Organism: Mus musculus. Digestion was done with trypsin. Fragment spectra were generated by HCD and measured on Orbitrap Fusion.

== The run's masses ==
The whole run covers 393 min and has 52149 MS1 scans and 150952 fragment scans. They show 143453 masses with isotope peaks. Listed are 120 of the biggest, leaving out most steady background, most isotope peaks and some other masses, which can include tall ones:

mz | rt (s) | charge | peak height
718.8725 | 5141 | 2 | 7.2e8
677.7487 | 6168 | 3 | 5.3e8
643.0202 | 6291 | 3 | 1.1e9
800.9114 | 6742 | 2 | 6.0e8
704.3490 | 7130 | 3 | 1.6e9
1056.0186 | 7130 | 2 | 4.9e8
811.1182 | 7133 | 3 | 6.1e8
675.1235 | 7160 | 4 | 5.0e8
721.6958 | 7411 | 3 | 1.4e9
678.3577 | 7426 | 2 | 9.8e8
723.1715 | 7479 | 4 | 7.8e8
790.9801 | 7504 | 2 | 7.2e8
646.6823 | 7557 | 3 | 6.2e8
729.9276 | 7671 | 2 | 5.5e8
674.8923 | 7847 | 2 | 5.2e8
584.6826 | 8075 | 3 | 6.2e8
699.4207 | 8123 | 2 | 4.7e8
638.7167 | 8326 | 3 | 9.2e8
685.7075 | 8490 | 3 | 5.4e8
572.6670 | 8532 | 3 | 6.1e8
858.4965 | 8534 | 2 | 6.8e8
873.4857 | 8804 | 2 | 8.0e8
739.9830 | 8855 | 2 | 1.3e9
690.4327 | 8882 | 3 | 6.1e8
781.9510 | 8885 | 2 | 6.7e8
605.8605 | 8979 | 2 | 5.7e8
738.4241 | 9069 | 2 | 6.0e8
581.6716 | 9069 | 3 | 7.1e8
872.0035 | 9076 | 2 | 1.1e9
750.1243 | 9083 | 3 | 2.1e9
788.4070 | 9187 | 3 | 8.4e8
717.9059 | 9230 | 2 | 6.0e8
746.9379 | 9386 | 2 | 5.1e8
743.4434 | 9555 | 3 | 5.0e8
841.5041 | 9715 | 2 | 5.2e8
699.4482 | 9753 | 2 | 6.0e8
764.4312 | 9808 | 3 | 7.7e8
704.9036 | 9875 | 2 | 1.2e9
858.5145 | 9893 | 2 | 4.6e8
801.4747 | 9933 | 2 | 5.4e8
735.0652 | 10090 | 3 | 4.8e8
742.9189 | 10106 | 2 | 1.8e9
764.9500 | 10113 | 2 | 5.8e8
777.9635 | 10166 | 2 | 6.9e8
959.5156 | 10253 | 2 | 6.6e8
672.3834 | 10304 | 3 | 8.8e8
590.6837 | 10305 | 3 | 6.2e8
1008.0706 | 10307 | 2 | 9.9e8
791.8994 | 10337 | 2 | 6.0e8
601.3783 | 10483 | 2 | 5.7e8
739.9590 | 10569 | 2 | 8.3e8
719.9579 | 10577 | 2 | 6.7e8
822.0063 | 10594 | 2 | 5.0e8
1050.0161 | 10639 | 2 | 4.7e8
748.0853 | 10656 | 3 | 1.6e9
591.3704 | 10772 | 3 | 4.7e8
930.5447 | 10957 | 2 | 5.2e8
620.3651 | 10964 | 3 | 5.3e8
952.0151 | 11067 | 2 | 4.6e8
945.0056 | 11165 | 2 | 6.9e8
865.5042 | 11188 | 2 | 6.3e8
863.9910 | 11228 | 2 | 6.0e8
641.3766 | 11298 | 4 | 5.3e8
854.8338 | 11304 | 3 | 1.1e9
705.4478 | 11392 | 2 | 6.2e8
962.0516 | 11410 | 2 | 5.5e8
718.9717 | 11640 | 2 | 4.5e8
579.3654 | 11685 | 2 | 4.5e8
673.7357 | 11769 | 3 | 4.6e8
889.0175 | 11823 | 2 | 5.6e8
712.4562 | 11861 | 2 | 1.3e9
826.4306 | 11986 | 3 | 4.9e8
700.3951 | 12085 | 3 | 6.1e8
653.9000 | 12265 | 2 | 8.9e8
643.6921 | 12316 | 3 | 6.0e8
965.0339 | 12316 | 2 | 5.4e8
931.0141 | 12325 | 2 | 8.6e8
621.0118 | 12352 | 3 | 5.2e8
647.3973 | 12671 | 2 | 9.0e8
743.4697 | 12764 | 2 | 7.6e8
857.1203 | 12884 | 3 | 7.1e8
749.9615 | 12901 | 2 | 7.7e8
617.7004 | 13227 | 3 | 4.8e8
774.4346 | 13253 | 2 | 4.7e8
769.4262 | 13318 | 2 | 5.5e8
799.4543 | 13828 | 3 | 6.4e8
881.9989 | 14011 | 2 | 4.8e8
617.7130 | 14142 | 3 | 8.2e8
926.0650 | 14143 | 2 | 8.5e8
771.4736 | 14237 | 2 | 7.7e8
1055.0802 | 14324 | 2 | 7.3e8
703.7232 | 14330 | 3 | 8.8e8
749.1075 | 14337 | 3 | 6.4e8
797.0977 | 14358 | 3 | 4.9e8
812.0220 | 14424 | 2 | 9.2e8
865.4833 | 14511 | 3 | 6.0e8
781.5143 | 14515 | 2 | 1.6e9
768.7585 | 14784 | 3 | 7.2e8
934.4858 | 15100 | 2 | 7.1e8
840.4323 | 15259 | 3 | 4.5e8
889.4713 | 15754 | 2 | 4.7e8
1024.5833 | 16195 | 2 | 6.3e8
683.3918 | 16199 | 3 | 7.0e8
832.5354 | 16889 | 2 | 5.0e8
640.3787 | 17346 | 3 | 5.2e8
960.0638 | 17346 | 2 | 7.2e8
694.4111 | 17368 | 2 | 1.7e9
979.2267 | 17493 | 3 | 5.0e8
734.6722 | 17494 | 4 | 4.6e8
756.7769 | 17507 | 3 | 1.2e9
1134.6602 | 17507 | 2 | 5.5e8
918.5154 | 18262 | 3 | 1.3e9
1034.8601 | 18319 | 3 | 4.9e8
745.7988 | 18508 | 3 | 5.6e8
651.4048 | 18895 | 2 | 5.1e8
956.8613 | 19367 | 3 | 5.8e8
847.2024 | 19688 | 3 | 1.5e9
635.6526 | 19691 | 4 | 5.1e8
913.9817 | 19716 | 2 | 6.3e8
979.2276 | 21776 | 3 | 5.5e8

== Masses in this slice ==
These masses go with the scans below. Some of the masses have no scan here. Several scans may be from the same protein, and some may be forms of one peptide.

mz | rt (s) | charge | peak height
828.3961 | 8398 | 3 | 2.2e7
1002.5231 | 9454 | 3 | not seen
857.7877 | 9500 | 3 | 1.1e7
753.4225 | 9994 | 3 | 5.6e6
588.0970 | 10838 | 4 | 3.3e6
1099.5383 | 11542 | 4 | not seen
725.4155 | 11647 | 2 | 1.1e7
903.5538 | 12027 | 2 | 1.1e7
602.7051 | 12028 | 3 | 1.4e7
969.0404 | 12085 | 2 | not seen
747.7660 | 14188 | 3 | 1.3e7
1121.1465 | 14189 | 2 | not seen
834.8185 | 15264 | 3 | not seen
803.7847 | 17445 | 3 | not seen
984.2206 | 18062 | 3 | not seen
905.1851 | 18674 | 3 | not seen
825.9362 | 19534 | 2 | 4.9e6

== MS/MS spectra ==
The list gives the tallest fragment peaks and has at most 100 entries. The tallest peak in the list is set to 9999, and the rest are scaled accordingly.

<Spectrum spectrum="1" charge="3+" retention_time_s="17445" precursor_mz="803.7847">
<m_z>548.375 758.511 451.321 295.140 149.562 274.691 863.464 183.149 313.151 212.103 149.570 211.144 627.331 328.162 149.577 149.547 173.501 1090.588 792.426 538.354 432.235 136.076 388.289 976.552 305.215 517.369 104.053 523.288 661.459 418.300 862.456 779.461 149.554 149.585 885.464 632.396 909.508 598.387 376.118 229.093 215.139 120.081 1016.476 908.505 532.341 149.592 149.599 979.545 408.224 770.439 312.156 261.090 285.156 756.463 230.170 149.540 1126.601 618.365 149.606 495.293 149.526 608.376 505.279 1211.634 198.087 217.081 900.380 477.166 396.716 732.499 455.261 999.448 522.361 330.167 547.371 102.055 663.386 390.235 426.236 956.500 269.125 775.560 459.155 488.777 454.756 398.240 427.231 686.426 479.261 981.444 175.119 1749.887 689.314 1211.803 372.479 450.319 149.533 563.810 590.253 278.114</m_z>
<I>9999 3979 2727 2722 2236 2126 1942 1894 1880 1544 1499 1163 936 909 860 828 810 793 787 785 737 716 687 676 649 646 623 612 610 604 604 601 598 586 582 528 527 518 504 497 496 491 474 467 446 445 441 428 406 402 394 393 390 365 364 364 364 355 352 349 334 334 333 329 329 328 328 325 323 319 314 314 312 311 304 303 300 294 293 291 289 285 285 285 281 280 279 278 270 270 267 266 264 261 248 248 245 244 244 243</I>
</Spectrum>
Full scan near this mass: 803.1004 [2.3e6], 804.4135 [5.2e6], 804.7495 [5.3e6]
First choice: MEDTLVNNVPLPNTLPLPK(tmtpro)
Confidence: 99%
Source protein: Protein PRRC2C (Prrc2c, Q3TLH4)
Fragment matches: 102.055: immonium E; 104.053: immonium M; 261.090: b2; 274.691: y2^2+; 295.140: internal PNT-H2O; 305.215: whole tag; 312.156: internal DTL-H2O; 313.151: internal PNT; 328.162: internal VNN; 330.167: internal DTL; 376.118: b3; 426.236: internal LPNT; 427.231: internal VNNV; 451.321: y1; 459.155: b4-H2O; 477.166: b4; 523.288: internal PLPNT; 548.375: y2; 590.253: b5; 661.459: y3; 689.314: b6; 758.511: y4; 900.380: b8-NH3; 999.448: b9-NH3; 1016.476: b9

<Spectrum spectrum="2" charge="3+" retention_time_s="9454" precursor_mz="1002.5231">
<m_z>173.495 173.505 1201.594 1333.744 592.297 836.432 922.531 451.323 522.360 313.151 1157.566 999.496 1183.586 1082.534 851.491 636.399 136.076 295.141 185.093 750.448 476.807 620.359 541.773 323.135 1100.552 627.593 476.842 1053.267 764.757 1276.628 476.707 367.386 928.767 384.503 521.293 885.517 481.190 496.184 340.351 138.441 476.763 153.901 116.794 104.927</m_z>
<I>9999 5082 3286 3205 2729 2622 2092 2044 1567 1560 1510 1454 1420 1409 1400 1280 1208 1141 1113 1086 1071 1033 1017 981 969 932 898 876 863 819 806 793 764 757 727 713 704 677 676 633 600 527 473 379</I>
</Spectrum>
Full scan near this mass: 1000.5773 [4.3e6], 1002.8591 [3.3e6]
First choice: (tmtpro)-ESVTDYTTPSSSLPNTVATNNAK(tmtpro)
Confidence: 99%
Source protein: Protein PRRC2C (Prrc2c, Q3TLH4)
Fragment matches: 136.076: immonium Y; 185.093: internal PS; 295.141: internal PNT-H2O; 313.151: internal PNT; 451.323: y1; 521.293: b2; 522.360: y2; 620.359: b3; 636.399: y3; 750.448: y4; 836.432: b5; 851.491: y5; 922.531: y6; 999.496: b6; 1082.534: b7-H2O; 1100.552: b7; 1183.586: b8-H2O; 1201.594: b8; 1333.744: y10

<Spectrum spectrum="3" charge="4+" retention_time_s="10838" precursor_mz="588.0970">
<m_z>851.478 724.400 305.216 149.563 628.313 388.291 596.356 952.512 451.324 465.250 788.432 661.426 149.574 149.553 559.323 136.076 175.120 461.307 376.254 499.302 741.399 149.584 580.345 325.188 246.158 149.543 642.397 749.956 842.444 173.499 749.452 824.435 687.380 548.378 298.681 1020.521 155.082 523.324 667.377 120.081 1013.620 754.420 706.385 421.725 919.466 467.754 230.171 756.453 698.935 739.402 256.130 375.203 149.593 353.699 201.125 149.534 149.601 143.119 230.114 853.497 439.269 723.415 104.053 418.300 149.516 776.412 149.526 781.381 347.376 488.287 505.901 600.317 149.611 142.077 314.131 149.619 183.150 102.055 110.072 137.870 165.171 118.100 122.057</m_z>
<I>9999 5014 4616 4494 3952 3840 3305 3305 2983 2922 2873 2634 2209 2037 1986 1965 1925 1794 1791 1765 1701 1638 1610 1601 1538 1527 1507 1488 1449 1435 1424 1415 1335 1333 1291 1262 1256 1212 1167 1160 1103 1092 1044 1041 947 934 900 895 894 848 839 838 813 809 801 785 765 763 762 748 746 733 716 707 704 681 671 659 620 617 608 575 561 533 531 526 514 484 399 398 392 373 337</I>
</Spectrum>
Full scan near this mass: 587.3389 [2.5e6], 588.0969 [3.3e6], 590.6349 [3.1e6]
First choice: (tmtpro)-AFGSGIDIK(tmtpro)PGTPPIGGR with an M+1 precursor
Confidence: 99%
Source protein: Protein PRRC2C (Prrc2c, Q3TLH4)
Fragment matches: 120.081: immonium F; 175.120: y1; 256.130: internal PGT; 298.681: y6^2+; 305.216: whole tag; 325.188: internal PIGG; 376.254: b1; 499.302: y5; 523.324: b2; 580.345: b3; 596.356: y6; 642.397: y10^2+; 661.426: internal DIK(tmtpro); 667.377: b4; 698.935: y11^2+; 706.385: b5-H2O; 724.400: b5; 749.452: b9^2+; 749.956: b9^2+ isotope; 754.420: y8; 756.453: y12^2+; 851.478: y9; 952.512: b7

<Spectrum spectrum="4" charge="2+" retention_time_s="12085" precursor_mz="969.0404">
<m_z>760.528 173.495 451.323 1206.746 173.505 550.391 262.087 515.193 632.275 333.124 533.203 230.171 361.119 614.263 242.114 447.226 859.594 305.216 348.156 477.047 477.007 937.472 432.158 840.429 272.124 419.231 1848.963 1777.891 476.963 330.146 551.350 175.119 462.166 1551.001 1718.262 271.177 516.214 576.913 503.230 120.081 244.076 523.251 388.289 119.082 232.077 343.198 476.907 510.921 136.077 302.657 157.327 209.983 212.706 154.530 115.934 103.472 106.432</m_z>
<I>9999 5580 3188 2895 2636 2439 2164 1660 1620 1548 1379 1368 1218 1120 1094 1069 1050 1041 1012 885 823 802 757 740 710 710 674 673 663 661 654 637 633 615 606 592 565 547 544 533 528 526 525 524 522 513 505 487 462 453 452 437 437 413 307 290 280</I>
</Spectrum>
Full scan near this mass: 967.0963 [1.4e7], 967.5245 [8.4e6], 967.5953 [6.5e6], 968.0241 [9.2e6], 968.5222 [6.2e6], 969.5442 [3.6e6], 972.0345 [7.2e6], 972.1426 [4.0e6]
First choice: TC(cam)AEAVVPSYVPIVK(tmtpro)
Confidence: 99%
Source protein: Oxygen-dependent coproporphyrinogen-III oxidase, mitochondrial (Cpox, P36552)
Fragment matches: 136.077: immonium Y; 232.077: internal C(cam)A; 244.076: b2-H2O; 262.087: b2; 272.124: internal AEA; 305.216: whole tag; 330.146: internal PSY-H2O; 333.124: b3; 348.156: internal PSY; 361.119: internal C(cam)AE; 432.158: internal C(cam)AEA; 447.226: internal VPSY; 451.323: y1; 462.166: b4; 515.193: b5-H2O; 533.203: b5; 550.391: y2; 614.263: b6-H2O; 632.275: b6; 760.528: y4; 859.594: y5; 1206.746: y8

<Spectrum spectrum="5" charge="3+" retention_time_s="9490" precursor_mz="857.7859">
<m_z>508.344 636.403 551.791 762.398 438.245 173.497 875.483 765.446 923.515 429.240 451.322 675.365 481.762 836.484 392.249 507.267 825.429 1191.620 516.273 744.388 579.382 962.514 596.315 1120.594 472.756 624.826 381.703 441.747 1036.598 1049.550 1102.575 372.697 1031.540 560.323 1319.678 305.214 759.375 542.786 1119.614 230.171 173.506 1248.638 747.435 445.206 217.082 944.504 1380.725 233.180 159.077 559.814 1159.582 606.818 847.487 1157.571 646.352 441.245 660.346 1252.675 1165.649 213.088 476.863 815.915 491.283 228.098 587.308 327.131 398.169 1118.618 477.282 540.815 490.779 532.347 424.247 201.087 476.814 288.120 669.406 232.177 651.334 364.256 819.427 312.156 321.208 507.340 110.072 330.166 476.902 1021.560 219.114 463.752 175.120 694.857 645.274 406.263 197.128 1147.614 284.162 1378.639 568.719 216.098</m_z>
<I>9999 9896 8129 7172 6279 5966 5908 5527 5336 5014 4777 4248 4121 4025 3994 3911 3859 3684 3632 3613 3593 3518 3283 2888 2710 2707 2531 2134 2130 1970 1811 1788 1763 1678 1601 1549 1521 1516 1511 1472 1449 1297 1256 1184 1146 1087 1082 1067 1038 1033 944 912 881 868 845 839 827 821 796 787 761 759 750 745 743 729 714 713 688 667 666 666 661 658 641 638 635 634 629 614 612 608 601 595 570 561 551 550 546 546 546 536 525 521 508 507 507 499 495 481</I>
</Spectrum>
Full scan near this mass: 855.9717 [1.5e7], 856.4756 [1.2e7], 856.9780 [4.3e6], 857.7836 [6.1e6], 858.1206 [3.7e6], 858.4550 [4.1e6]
First choice: (tmtpro)-SPADSLSSAAGASELSAEGAGK(tmtpro)
Confidence: 99%
Source protein: Interferon regulatory factor 2-binding protein 2 (Irf2bp2, E9Q1P8)
Fragment matches: 159.077: internal SA; 201.087: internal AE; 216.098: internal GAS; 217.082: internal SE; 288.120: internal ASE; 305.214: whole tag; 312.156: internal SEL-H2O; 330.166: internal SEL; 364.256: a1; 392.249: b1; 451.322: y1; 508.344: y2; 532.347: a3; 579.382: y3; 636.403: y4; 675.365: b4; 744.388: b5-H2O; 747.435: y5-H2O; 762.398: b5; 765.446: y5; 836.484: y6; 847.487: a6; 875.483: b6; 923.515: y7; 944.504: b7-H2O; 962.514: b7; 1031.540: b8-H2O; 1036.598: y8; 1049.550: b8; 1102.575: b9-H2O; 1120.594: b9; 1165.649: y9; 1191.620: b10; 1248.638: b11; 1252.675: y10; 1319.678: b12; 1380.725: y12

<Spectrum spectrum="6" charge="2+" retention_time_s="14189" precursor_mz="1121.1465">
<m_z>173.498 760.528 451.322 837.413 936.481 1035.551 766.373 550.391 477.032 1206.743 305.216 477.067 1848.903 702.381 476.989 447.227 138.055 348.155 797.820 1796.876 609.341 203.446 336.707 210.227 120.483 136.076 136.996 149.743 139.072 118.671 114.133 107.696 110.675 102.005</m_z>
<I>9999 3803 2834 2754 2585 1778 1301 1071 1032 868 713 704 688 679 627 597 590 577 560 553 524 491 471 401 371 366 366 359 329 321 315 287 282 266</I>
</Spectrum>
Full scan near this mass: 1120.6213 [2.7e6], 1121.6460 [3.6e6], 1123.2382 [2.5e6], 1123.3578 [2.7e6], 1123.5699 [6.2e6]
Compared with scan 4, the neutral mass is about 304.21 Da heavier. Recurring here: that scan's y1, y2, y4 and y8. Moved by the same mass: scan 4's b4 to 766.373, b5 to 837.413, b6 to 936.481.
First choice: (tmtpro)-TC(cam)AEAVVPSYVPIVK(tmtpro)
Confidence: 99%
Source protein: Oxygen-dependent coproporphyrinogen-III oxidase, mitochondrial (Cpox, P36552)
Fragment matches: 136.076: immonium Y; 305.216: whole tag; 348.155: internal PSY; 447.227: internal VPSY; 451.322: y1; 550.391: y2; 609.341: a3; 760.528: y4; 766.373: b4; 837.413: b5; 936.481: b6; 1035.551: b7; 1206.743: y8

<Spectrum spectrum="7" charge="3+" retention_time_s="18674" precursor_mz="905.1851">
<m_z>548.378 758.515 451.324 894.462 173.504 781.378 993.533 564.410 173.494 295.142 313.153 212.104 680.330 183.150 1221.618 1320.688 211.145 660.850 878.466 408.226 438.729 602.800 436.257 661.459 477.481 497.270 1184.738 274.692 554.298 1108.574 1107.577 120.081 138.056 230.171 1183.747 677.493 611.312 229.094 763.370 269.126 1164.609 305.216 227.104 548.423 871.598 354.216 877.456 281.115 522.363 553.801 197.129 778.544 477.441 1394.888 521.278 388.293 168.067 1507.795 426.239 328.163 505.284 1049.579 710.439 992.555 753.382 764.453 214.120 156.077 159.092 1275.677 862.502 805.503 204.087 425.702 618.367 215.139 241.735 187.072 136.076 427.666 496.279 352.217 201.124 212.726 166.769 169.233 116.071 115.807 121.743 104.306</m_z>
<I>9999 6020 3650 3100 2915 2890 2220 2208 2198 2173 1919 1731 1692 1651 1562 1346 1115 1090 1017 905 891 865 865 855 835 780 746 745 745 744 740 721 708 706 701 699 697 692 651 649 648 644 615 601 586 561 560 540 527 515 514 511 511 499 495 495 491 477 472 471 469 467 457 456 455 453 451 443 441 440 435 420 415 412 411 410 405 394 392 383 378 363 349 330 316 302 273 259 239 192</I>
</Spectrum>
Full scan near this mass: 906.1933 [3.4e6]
Compared with scan 1, this peptide measures about 304.20 Da heavier. Recurring here: scan 1's y1, y2, y2^2+, y3 and y4. Moved by the same mass: scan 1's b3 to 680.330, b4 to 781.378, b5 to 894.462, b6 to 993.533, b9 to 1320.688.
First choice: (tmtpro)-MEDTLVNNVPLPNTLPLPK(tmtpro)
Confidence: 99%
Source protein: Protein PRRC2C (Prrc2c, Q3TLH4)
Fragment matches: 183.150: internal PL-CO; 197.129: internal VP; 211.145: internal PL; 212.104: internal PN; 214.120: internal VN; 215.139: internal TL; 229.094: internal NN; 274.692: y2^2+; 295.142: internal PNT-H2O; 305.216: whole tag; 313.153: internal PNT; 328.163: internal VNN; 426.239: internal LPNT; 436.257: b1; 451.324: y1; 548.378: y2; 661.459: y3; 680.330: b3; 753.382: a4; 758.515: y4; 763.370: b4-H2O; 781.378: b4; 871.598: y5; 894.462: b5; 993.533: b6; 1107.577: b7; 1108.574: b7 isotope; 1183.747: y8; 1221.618: b8; 1320.688: b9

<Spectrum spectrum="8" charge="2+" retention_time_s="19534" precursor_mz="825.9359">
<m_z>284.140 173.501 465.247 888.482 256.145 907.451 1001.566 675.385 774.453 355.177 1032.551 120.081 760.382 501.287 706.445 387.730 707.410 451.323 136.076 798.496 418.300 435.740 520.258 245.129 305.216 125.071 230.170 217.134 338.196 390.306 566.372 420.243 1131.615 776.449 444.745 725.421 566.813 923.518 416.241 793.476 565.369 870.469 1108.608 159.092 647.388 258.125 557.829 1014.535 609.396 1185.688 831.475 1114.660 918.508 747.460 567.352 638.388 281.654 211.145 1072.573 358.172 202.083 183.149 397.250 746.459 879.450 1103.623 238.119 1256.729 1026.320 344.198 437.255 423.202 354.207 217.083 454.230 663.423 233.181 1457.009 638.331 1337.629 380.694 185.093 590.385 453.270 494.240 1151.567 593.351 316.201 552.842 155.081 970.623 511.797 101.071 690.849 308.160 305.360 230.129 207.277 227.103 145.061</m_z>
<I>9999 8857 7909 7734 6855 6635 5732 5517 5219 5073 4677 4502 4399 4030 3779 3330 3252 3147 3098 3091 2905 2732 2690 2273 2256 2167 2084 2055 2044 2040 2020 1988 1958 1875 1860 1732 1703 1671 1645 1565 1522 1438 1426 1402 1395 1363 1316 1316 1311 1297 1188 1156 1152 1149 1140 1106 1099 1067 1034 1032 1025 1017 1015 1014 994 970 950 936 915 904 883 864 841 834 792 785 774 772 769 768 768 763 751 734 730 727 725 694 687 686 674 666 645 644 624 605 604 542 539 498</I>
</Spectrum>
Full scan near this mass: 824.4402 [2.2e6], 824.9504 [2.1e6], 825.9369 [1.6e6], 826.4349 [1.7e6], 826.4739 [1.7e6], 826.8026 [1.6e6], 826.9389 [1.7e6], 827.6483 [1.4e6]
First choice: (tmtpro)-C(cam)PLVGSNVPWAF
Confidence: 99%
Source protein: Interferon regulatory factor 2-binding protein 2 (Irf2bp2, E9Q1P8) (or a close relative)
Fragment matches: 120.081: immonium F; 159.092: immonium W; 305.216: whole tag; 423.202: y3; 437.255: a1; 465.247: b1; 520.258: y4; 647.388: a3; 675.385: b3; 746.459: a4; 774.453: b4; 831.475: b5; 918.508: b6; 1014.535: b7-H2O; 1032.551: b7; 1103.623: a8; 1131.615: b8

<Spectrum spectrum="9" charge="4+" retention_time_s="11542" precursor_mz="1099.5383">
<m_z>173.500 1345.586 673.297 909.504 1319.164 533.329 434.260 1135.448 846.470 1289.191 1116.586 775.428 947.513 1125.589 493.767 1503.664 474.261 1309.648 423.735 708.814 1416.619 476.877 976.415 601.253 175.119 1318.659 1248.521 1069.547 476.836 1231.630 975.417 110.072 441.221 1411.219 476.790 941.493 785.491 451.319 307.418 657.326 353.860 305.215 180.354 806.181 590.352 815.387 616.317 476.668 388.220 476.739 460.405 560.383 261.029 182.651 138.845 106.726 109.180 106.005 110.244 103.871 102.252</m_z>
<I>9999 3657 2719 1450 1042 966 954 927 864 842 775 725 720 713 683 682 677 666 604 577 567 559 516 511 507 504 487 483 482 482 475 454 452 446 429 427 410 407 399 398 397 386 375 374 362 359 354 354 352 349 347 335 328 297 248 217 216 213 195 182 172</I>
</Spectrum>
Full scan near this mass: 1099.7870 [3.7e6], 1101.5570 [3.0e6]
First choice: (tmtpro)-EVGGQATGSTGGLEPVHPASLPDSSLAASAPLC(cam)C(cam)TLC(cam)HER with an M+1 precursor
Confidence: 99%
Source protein: Interferon regulatory factor 2-binding protein 2 (Irf2bp2, E9Q1P8)
Fragment matches: 110.072: immonium H; 175.119: y1; 305.215: whole tag; 434.260: b1; 441.221: y3; 533.329: b2; 590.352: b3; 601.253: y4; 673.297: y10^2+; 708.814: y11^2+; 775.428: b5; 815.387: y6; 846.470: b6; 941.493: b17^2+; 947.513: b7; 975.417: y7; 976.415: y7 isotope; 1116.586: b21-H2O^2+; 1125.589: b21^2+; 1135.448: y8; 1231.630: b23^2+; 1248.521: y9; 1309.648: b25-H2O^2+; 1318.659: b25^2+; 1319.164: b25^2+ isotope; 1345.586: y10; 1416.619: y11; 1503.664: y12

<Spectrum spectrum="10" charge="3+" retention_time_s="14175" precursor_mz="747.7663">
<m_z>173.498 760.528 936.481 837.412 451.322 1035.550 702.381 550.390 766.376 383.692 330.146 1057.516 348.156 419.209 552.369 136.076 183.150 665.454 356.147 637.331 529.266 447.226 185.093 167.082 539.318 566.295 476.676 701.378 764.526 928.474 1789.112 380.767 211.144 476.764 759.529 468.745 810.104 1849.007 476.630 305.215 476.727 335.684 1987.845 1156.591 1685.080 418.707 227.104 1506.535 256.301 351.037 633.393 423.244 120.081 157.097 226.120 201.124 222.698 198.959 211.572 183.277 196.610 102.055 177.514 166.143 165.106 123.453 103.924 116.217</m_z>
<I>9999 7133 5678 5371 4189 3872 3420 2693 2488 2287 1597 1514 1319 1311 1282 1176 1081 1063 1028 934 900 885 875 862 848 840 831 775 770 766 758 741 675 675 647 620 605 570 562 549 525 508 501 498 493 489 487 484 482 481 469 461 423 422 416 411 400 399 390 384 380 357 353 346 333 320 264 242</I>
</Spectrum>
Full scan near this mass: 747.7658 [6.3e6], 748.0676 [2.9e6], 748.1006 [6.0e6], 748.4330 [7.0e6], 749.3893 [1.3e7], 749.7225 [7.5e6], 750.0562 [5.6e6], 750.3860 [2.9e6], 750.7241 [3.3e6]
Same neutral mass as scan 6, at another charge and at about the same time. Shared peaks include scan 6's b4, b5, b6, b7, y1, y2 and y4.
First choice: (tmtpro)-TC(cam)AEAVVPSYVPIVK(tmtpro)
Confidence: 99%
Source protein: Oxygen-dependent coproporphyrinogen-III oxidase, mitochondrial (Cpox, P36552)
Fragment matches: 102.055: immonium E; 136.076: immonium Y; 157.097: internal PS-CO; 167.082: internal PS-H2O; 183.150: internal PI-CO; 185.093: internal PS; 211.144: internal PI; 305.215: whole tag; 330.146: internal PSY-H2O; 348.156: internal PSY; 380.767: y4^2+; 447.226: internal VPSY; 451.322: y1; 550.390: y2; 566.295: b2; 637.331: b3; 760.528: y4; 766.376: b4; 837.412: b5; 936.481: b6; 1035.550: b7

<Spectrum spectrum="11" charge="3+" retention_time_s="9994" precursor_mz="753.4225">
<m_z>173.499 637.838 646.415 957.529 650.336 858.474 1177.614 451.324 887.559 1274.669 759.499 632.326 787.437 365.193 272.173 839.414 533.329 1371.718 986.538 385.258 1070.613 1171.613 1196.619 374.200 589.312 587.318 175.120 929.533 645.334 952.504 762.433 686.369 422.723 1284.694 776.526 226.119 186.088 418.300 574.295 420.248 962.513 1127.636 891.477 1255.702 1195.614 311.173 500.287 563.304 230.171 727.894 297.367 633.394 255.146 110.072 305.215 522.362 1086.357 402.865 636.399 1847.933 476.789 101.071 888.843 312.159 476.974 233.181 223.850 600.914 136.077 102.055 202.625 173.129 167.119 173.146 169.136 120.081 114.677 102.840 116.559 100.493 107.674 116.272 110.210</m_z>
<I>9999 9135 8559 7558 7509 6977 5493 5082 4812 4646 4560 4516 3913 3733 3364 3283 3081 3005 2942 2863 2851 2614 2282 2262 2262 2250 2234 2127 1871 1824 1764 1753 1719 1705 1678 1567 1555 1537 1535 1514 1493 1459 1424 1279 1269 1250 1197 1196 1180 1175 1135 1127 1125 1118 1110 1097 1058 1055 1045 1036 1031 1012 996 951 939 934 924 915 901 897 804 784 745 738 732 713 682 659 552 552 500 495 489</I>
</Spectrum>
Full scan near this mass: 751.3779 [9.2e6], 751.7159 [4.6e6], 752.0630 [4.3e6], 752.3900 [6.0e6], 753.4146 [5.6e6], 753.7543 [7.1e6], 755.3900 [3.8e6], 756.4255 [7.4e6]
First choice: (tmtpro)-DLLLQPPPQLGHAGAEAAR
Confidence: 99%
Source protein: Interferon regulatory factor 2-binding protein 2 (Irf2bp2, E9Q1P8)
Fragment matches: 101.071: immonium Q; 102.055: immonium E; 110.072: immonium H; 175.120: y1; 305.215: whole tag; 420.248: b1; 533.329: b2; 574.295: y6; 589.312: y12^2+; 637.838: y13^2+; 645.334: y7; 646.415: b3; 686.369: y14^2+; 759.499: b4; 839.414: y9; 887.559: b5; 952.504: y10; 1177.614: y12; 1274.669: y13; 1371.718: y14
Probably mixed in: (tmtpro)-LSQEEAVPADLSALESHR/3 at m/z 752.73, with 633.394: b3; 762.433: b4; 891.477: b5; 962.513: b6; 1195.614: y11

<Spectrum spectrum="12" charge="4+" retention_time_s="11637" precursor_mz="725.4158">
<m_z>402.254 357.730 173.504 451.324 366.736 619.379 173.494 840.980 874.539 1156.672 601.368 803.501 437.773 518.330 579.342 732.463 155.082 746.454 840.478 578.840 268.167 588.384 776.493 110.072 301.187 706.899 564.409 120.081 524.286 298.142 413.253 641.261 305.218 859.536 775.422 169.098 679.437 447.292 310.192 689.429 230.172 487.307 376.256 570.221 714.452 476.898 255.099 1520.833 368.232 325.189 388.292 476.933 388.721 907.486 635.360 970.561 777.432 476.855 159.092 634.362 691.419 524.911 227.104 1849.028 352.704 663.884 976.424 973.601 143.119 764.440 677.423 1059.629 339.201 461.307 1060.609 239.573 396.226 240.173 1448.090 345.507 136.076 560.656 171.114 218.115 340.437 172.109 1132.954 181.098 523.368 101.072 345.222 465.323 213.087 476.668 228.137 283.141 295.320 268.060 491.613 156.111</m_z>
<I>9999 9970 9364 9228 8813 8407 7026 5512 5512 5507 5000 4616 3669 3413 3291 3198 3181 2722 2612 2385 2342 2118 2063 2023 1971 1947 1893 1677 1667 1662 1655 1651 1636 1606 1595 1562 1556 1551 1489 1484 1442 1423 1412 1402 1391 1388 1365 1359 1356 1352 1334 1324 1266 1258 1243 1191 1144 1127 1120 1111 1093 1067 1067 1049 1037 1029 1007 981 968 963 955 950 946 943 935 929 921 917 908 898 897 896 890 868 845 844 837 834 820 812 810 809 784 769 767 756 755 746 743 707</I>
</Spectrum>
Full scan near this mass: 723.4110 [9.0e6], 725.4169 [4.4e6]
First choice: (tmtpro)-AAATLAAVSGTPGLGAQPAELGTHK(tmtpro) with an M+1 precursor
Confidence: 99%
Source protein: Interferon regulatory factor 2-binding protein 2 (Irf2bp2, E9Q1P8)
Fragment matches: 101.072: immonium Q; 110.072: immonium H; 228.137: internal GLG; 268.167: internal PGL; 298.142: internal PAE; 305.218: whole tag; 325.189: internal PGLG; 345.222: y3^2+; 376.256: b1; 396.226: internal PGLGA; 447.292: b2; 451.324: y1; 518.330: b3; 524.286: internal PGLGAQ; 560.656: y14^3+; 578.840: y8^2+; 579.342: y8^2+ isotope; 588.384: y2; 601.368: b4-H2O; 619.379: b4; 634.362: y9-NH3^2+; 689.429: y3; 706.899: y11^2+; 714.452: b5-H2O; 732.463: b5; 746.454: y4; 803.501: b6; 840.478: y14^2+; 840.980: y14^2+ isotope; 859.536: y5; 874.539: b7; 973.601: b8; 1059.629: y7; 1156.672: y8

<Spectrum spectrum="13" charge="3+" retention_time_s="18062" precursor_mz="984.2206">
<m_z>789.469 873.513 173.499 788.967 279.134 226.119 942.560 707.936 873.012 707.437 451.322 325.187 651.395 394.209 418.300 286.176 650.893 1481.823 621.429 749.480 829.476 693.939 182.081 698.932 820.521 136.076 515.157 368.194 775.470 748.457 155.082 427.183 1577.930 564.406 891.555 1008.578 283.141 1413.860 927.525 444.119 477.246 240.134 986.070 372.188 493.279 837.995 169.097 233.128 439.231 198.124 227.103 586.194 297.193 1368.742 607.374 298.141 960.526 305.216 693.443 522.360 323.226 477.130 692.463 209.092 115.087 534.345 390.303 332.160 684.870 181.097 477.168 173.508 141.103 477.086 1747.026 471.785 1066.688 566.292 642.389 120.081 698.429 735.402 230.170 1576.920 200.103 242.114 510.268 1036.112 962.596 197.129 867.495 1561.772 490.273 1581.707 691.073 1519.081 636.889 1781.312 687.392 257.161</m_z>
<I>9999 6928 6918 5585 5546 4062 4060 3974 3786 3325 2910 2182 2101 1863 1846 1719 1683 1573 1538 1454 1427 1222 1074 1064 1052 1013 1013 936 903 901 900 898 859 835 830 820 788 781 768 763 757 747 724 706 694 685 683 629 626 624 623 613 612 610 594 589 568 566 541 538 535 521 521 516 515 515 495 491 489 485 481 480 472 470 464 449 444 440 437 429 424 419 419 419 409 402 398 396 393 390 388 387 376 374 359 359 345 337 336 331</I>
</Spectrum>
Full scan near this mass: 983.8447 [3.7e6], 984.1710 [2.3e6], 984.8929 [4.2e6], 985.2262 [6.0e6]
First choice: no reliable match

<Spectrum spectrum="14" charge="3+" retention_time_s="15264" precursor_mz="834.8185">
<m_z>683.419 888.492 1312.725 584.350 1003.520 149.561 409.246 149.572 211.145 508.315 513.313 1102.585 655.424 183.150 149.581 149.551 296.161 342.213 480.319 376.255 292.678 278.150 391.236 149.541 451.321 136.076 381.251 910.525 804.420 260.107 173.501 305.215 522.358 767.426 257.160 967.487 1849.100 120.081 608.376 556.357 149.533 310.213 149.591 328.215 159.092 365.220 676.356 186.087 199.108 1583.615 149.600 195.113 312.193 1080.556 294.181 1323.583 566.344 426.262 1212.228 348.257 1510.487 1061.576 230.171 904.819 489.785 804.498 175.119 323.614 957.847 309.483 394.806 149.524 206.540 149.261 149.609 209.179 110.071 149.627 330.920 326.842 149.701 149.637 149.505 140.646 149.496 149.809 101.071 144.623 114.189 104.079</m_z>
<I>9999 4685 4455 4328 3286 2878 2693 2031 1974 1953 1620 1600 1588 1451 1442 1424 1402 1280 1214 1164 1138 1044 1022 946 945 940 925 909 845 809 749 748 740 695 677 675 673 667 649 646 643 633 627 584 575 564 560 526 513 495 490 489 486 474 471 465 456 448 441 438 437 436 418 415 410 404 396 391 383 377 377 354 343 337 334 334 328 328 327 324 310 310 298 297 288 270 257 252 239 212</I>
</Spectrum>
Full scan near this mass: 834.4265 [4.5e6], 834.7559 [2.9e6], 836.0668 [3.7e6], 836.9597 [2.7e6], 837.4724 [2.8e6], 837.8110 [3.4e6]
First choice: (tmtpro)-AHAVPPTLVPLVN(deam)GSAALGLSGR
Confidence: 90%
Source protein: Interferon regulatory factor 2-binding protein 2 (Irf2bp2, E9Q1P8)
Fragment matches: 110.071: immonium H; 175.119: y1; 183.150: internal PL-CO; 195.113: internal PP; 199.108: internal PT; 211.145: internal PL; 257.160: b2^2+; 278.150: internal PPT-H2O; 292.678: b3^2+; 294.181: internal VPP; 296.161: internal PPT; 305.215: whole tag; 310.213: internal LVP; 312.193: internal PTL; 342.213: b4^2+; 348.257: a1; 365.220: internal AVPP; 376.255: b1; 409.246: internal PPTL; 489.785: b7^2+; 508.315: internal PPTLV; 513.313: b2; 556.357: a3; 566.344: b3-H2O; 584.350: b3; 655.424: a4; 683.419: b4; 888.492: y10; 910.525: y19^2+; 1003.520: y11; 1102.585: y12; 1312.725: y14

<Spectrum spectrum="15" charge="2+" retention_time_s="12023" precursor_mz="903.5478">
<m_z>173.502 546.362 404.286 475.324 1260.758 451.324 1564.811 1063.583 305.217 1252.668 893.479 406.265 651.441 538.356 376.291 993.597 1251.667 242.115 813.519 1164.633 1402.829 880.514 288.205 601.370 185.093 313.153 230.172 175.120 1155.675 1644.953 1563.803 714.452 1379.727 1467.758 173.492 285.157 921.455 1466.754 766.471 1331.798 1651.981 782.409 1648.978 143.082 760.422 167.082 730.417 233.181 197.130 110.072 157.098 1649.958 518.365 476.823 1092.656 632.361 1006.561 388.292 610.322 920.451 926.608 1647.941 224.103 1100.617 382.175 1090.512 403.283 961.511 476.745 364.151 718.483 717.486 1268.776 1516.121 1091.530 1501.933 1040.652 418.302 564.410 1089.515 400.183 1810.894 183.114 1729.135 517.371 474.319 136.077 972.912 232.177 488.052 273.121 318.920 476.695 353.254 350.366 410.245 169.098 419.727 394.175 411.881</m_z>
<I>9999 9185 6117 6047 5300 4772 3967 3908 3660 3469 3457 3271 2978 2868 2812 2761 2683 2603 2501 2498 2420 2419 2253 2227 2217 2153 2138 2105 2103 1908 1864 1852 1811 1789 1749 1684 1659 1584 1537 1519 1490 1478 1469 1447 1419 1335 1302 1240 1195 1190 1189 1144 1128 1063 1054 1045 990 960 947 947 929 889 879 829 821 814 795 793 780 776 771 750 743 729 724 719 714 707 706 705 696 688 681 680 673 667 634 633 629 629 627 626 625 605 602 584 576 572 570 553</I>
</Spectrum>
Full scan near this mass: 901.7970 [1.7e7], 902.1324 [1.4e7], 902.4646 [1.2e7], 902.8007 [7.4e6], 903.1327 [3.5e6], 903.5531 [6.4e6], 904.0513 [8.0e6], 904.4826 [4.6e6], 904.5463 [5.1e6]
First choice: (tmtpro)-VAAPAVLNDISK(tmtpro)
Confidence: 90%
Source protein: Protein PRRC2C (Prrc2c, Q3TLH4)
Fragment matches: 305.217: whole tag; 376.291: a1; 404.286: b1; 451.324: y1; 475.324: b2; 518.365: a3; 538.356: y2; 546.362: b3; 610.322: internal PAVLND; 651.441: y3; 714.452: b5; 766.471: y4; 813.519: b6; 880.514: y5; 926.608: b7; 993.597: y6; 1040.652: b8; 1155.675: b9; 1260.758: y9; 1331.798: y10; 1402.829: y11

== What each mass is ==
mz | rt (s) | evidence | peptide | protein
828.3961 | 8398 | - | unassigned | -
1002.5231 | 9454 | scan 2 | (tmtpro)-ESVTDYTTPSSSLPNTVATNNAK(tmtpro) | Prrc2c
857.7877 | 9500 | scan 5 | (tmtpro)-SPADSLSSAAGASELSAEGAGK(tmtpro) | Irf2bp2
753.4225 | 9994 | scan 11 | (tmtpro)-DLLLQPPPQLGHAGAEAAR | Irf2bp2
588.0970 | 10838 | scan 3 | (tmtpro)-AFGSGIDIK(tmtpro)PGTPPIGGR with an M+1 precursor | Prrc2c
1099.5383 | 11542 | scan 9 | (tmtpro)-EVGGQATGSTGGLEPVHPASLPDSSLAASAPLC(cam)C(cam)TLC(cam)HER with an M+1 precursor | Irf2bp2
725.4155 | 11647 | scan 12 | (tmtpro)-AAATLAAVSGTPGLGAQPAELGTHK(tmtpro) with an M+1 precursor | Irf2bp2
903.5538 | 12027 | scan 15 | (tmtpro)-VAAPAVLNDISK(tmtpro) | Prrc2c
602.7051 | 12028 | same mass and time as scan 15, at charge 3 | (tmtpro)-VAAPAVLNDISK(tmtpro) | Prrc2c
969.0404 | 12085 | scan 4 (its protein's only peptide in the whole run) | TC(cam)AEAVVPSYVPIVK(tmtpro) | Cpox (rests on one peptide)
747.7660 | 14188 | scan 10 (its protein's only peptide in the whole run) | (tmtpro)-TC(cam)AEAVVPSYVPIVK(tmtpro) | Cpox (rests on one peptide)
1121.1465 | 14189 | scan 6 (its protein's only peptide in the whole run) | (tmtpro)-TC(cam)AEAVVPSYVPIVK(tmtpro) | Cpox (rests on one peptide)
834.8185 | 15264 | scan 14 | (tmtpro)-AHAVPPTLVPLVN(deam)GSAALGLSGR | Irf2bp2
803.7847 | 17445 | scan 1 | MEDTLVNNVPLPNTLPLPK(tmtpro) | Prrc2c
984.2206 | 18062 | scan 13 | unassigned | -
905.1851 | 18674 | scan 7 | (tmtpro)-MEDTLVNNVPLPNTLPLPK(tmtpro) | Prrc2c
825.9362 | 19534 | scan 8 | (tmtpro)-C(cam)PLVGSNVPWAF | Irf2bp2 (or a close relative)

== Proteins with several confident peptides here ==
- Scans 1, 2, 3, 7 and 15: 4 peptides of Protein PRRC2C (Prrc2c, Q3TLH4). These scans cover residues 1948-1959, 2137-2178 and 2614-2631 of its 2846 residues.
- Scans 5, 8, 9, 11, 12 and 14: 6 peptides of Interferon regulatory factor 2-binding protein 2 (Irf2bp2, E9Q1P8). These scans cover residues 89-107, 175-222, 250-271, 456-495 and 538-549 of its 570 residues. 1 of the peptides could also come from a close relative.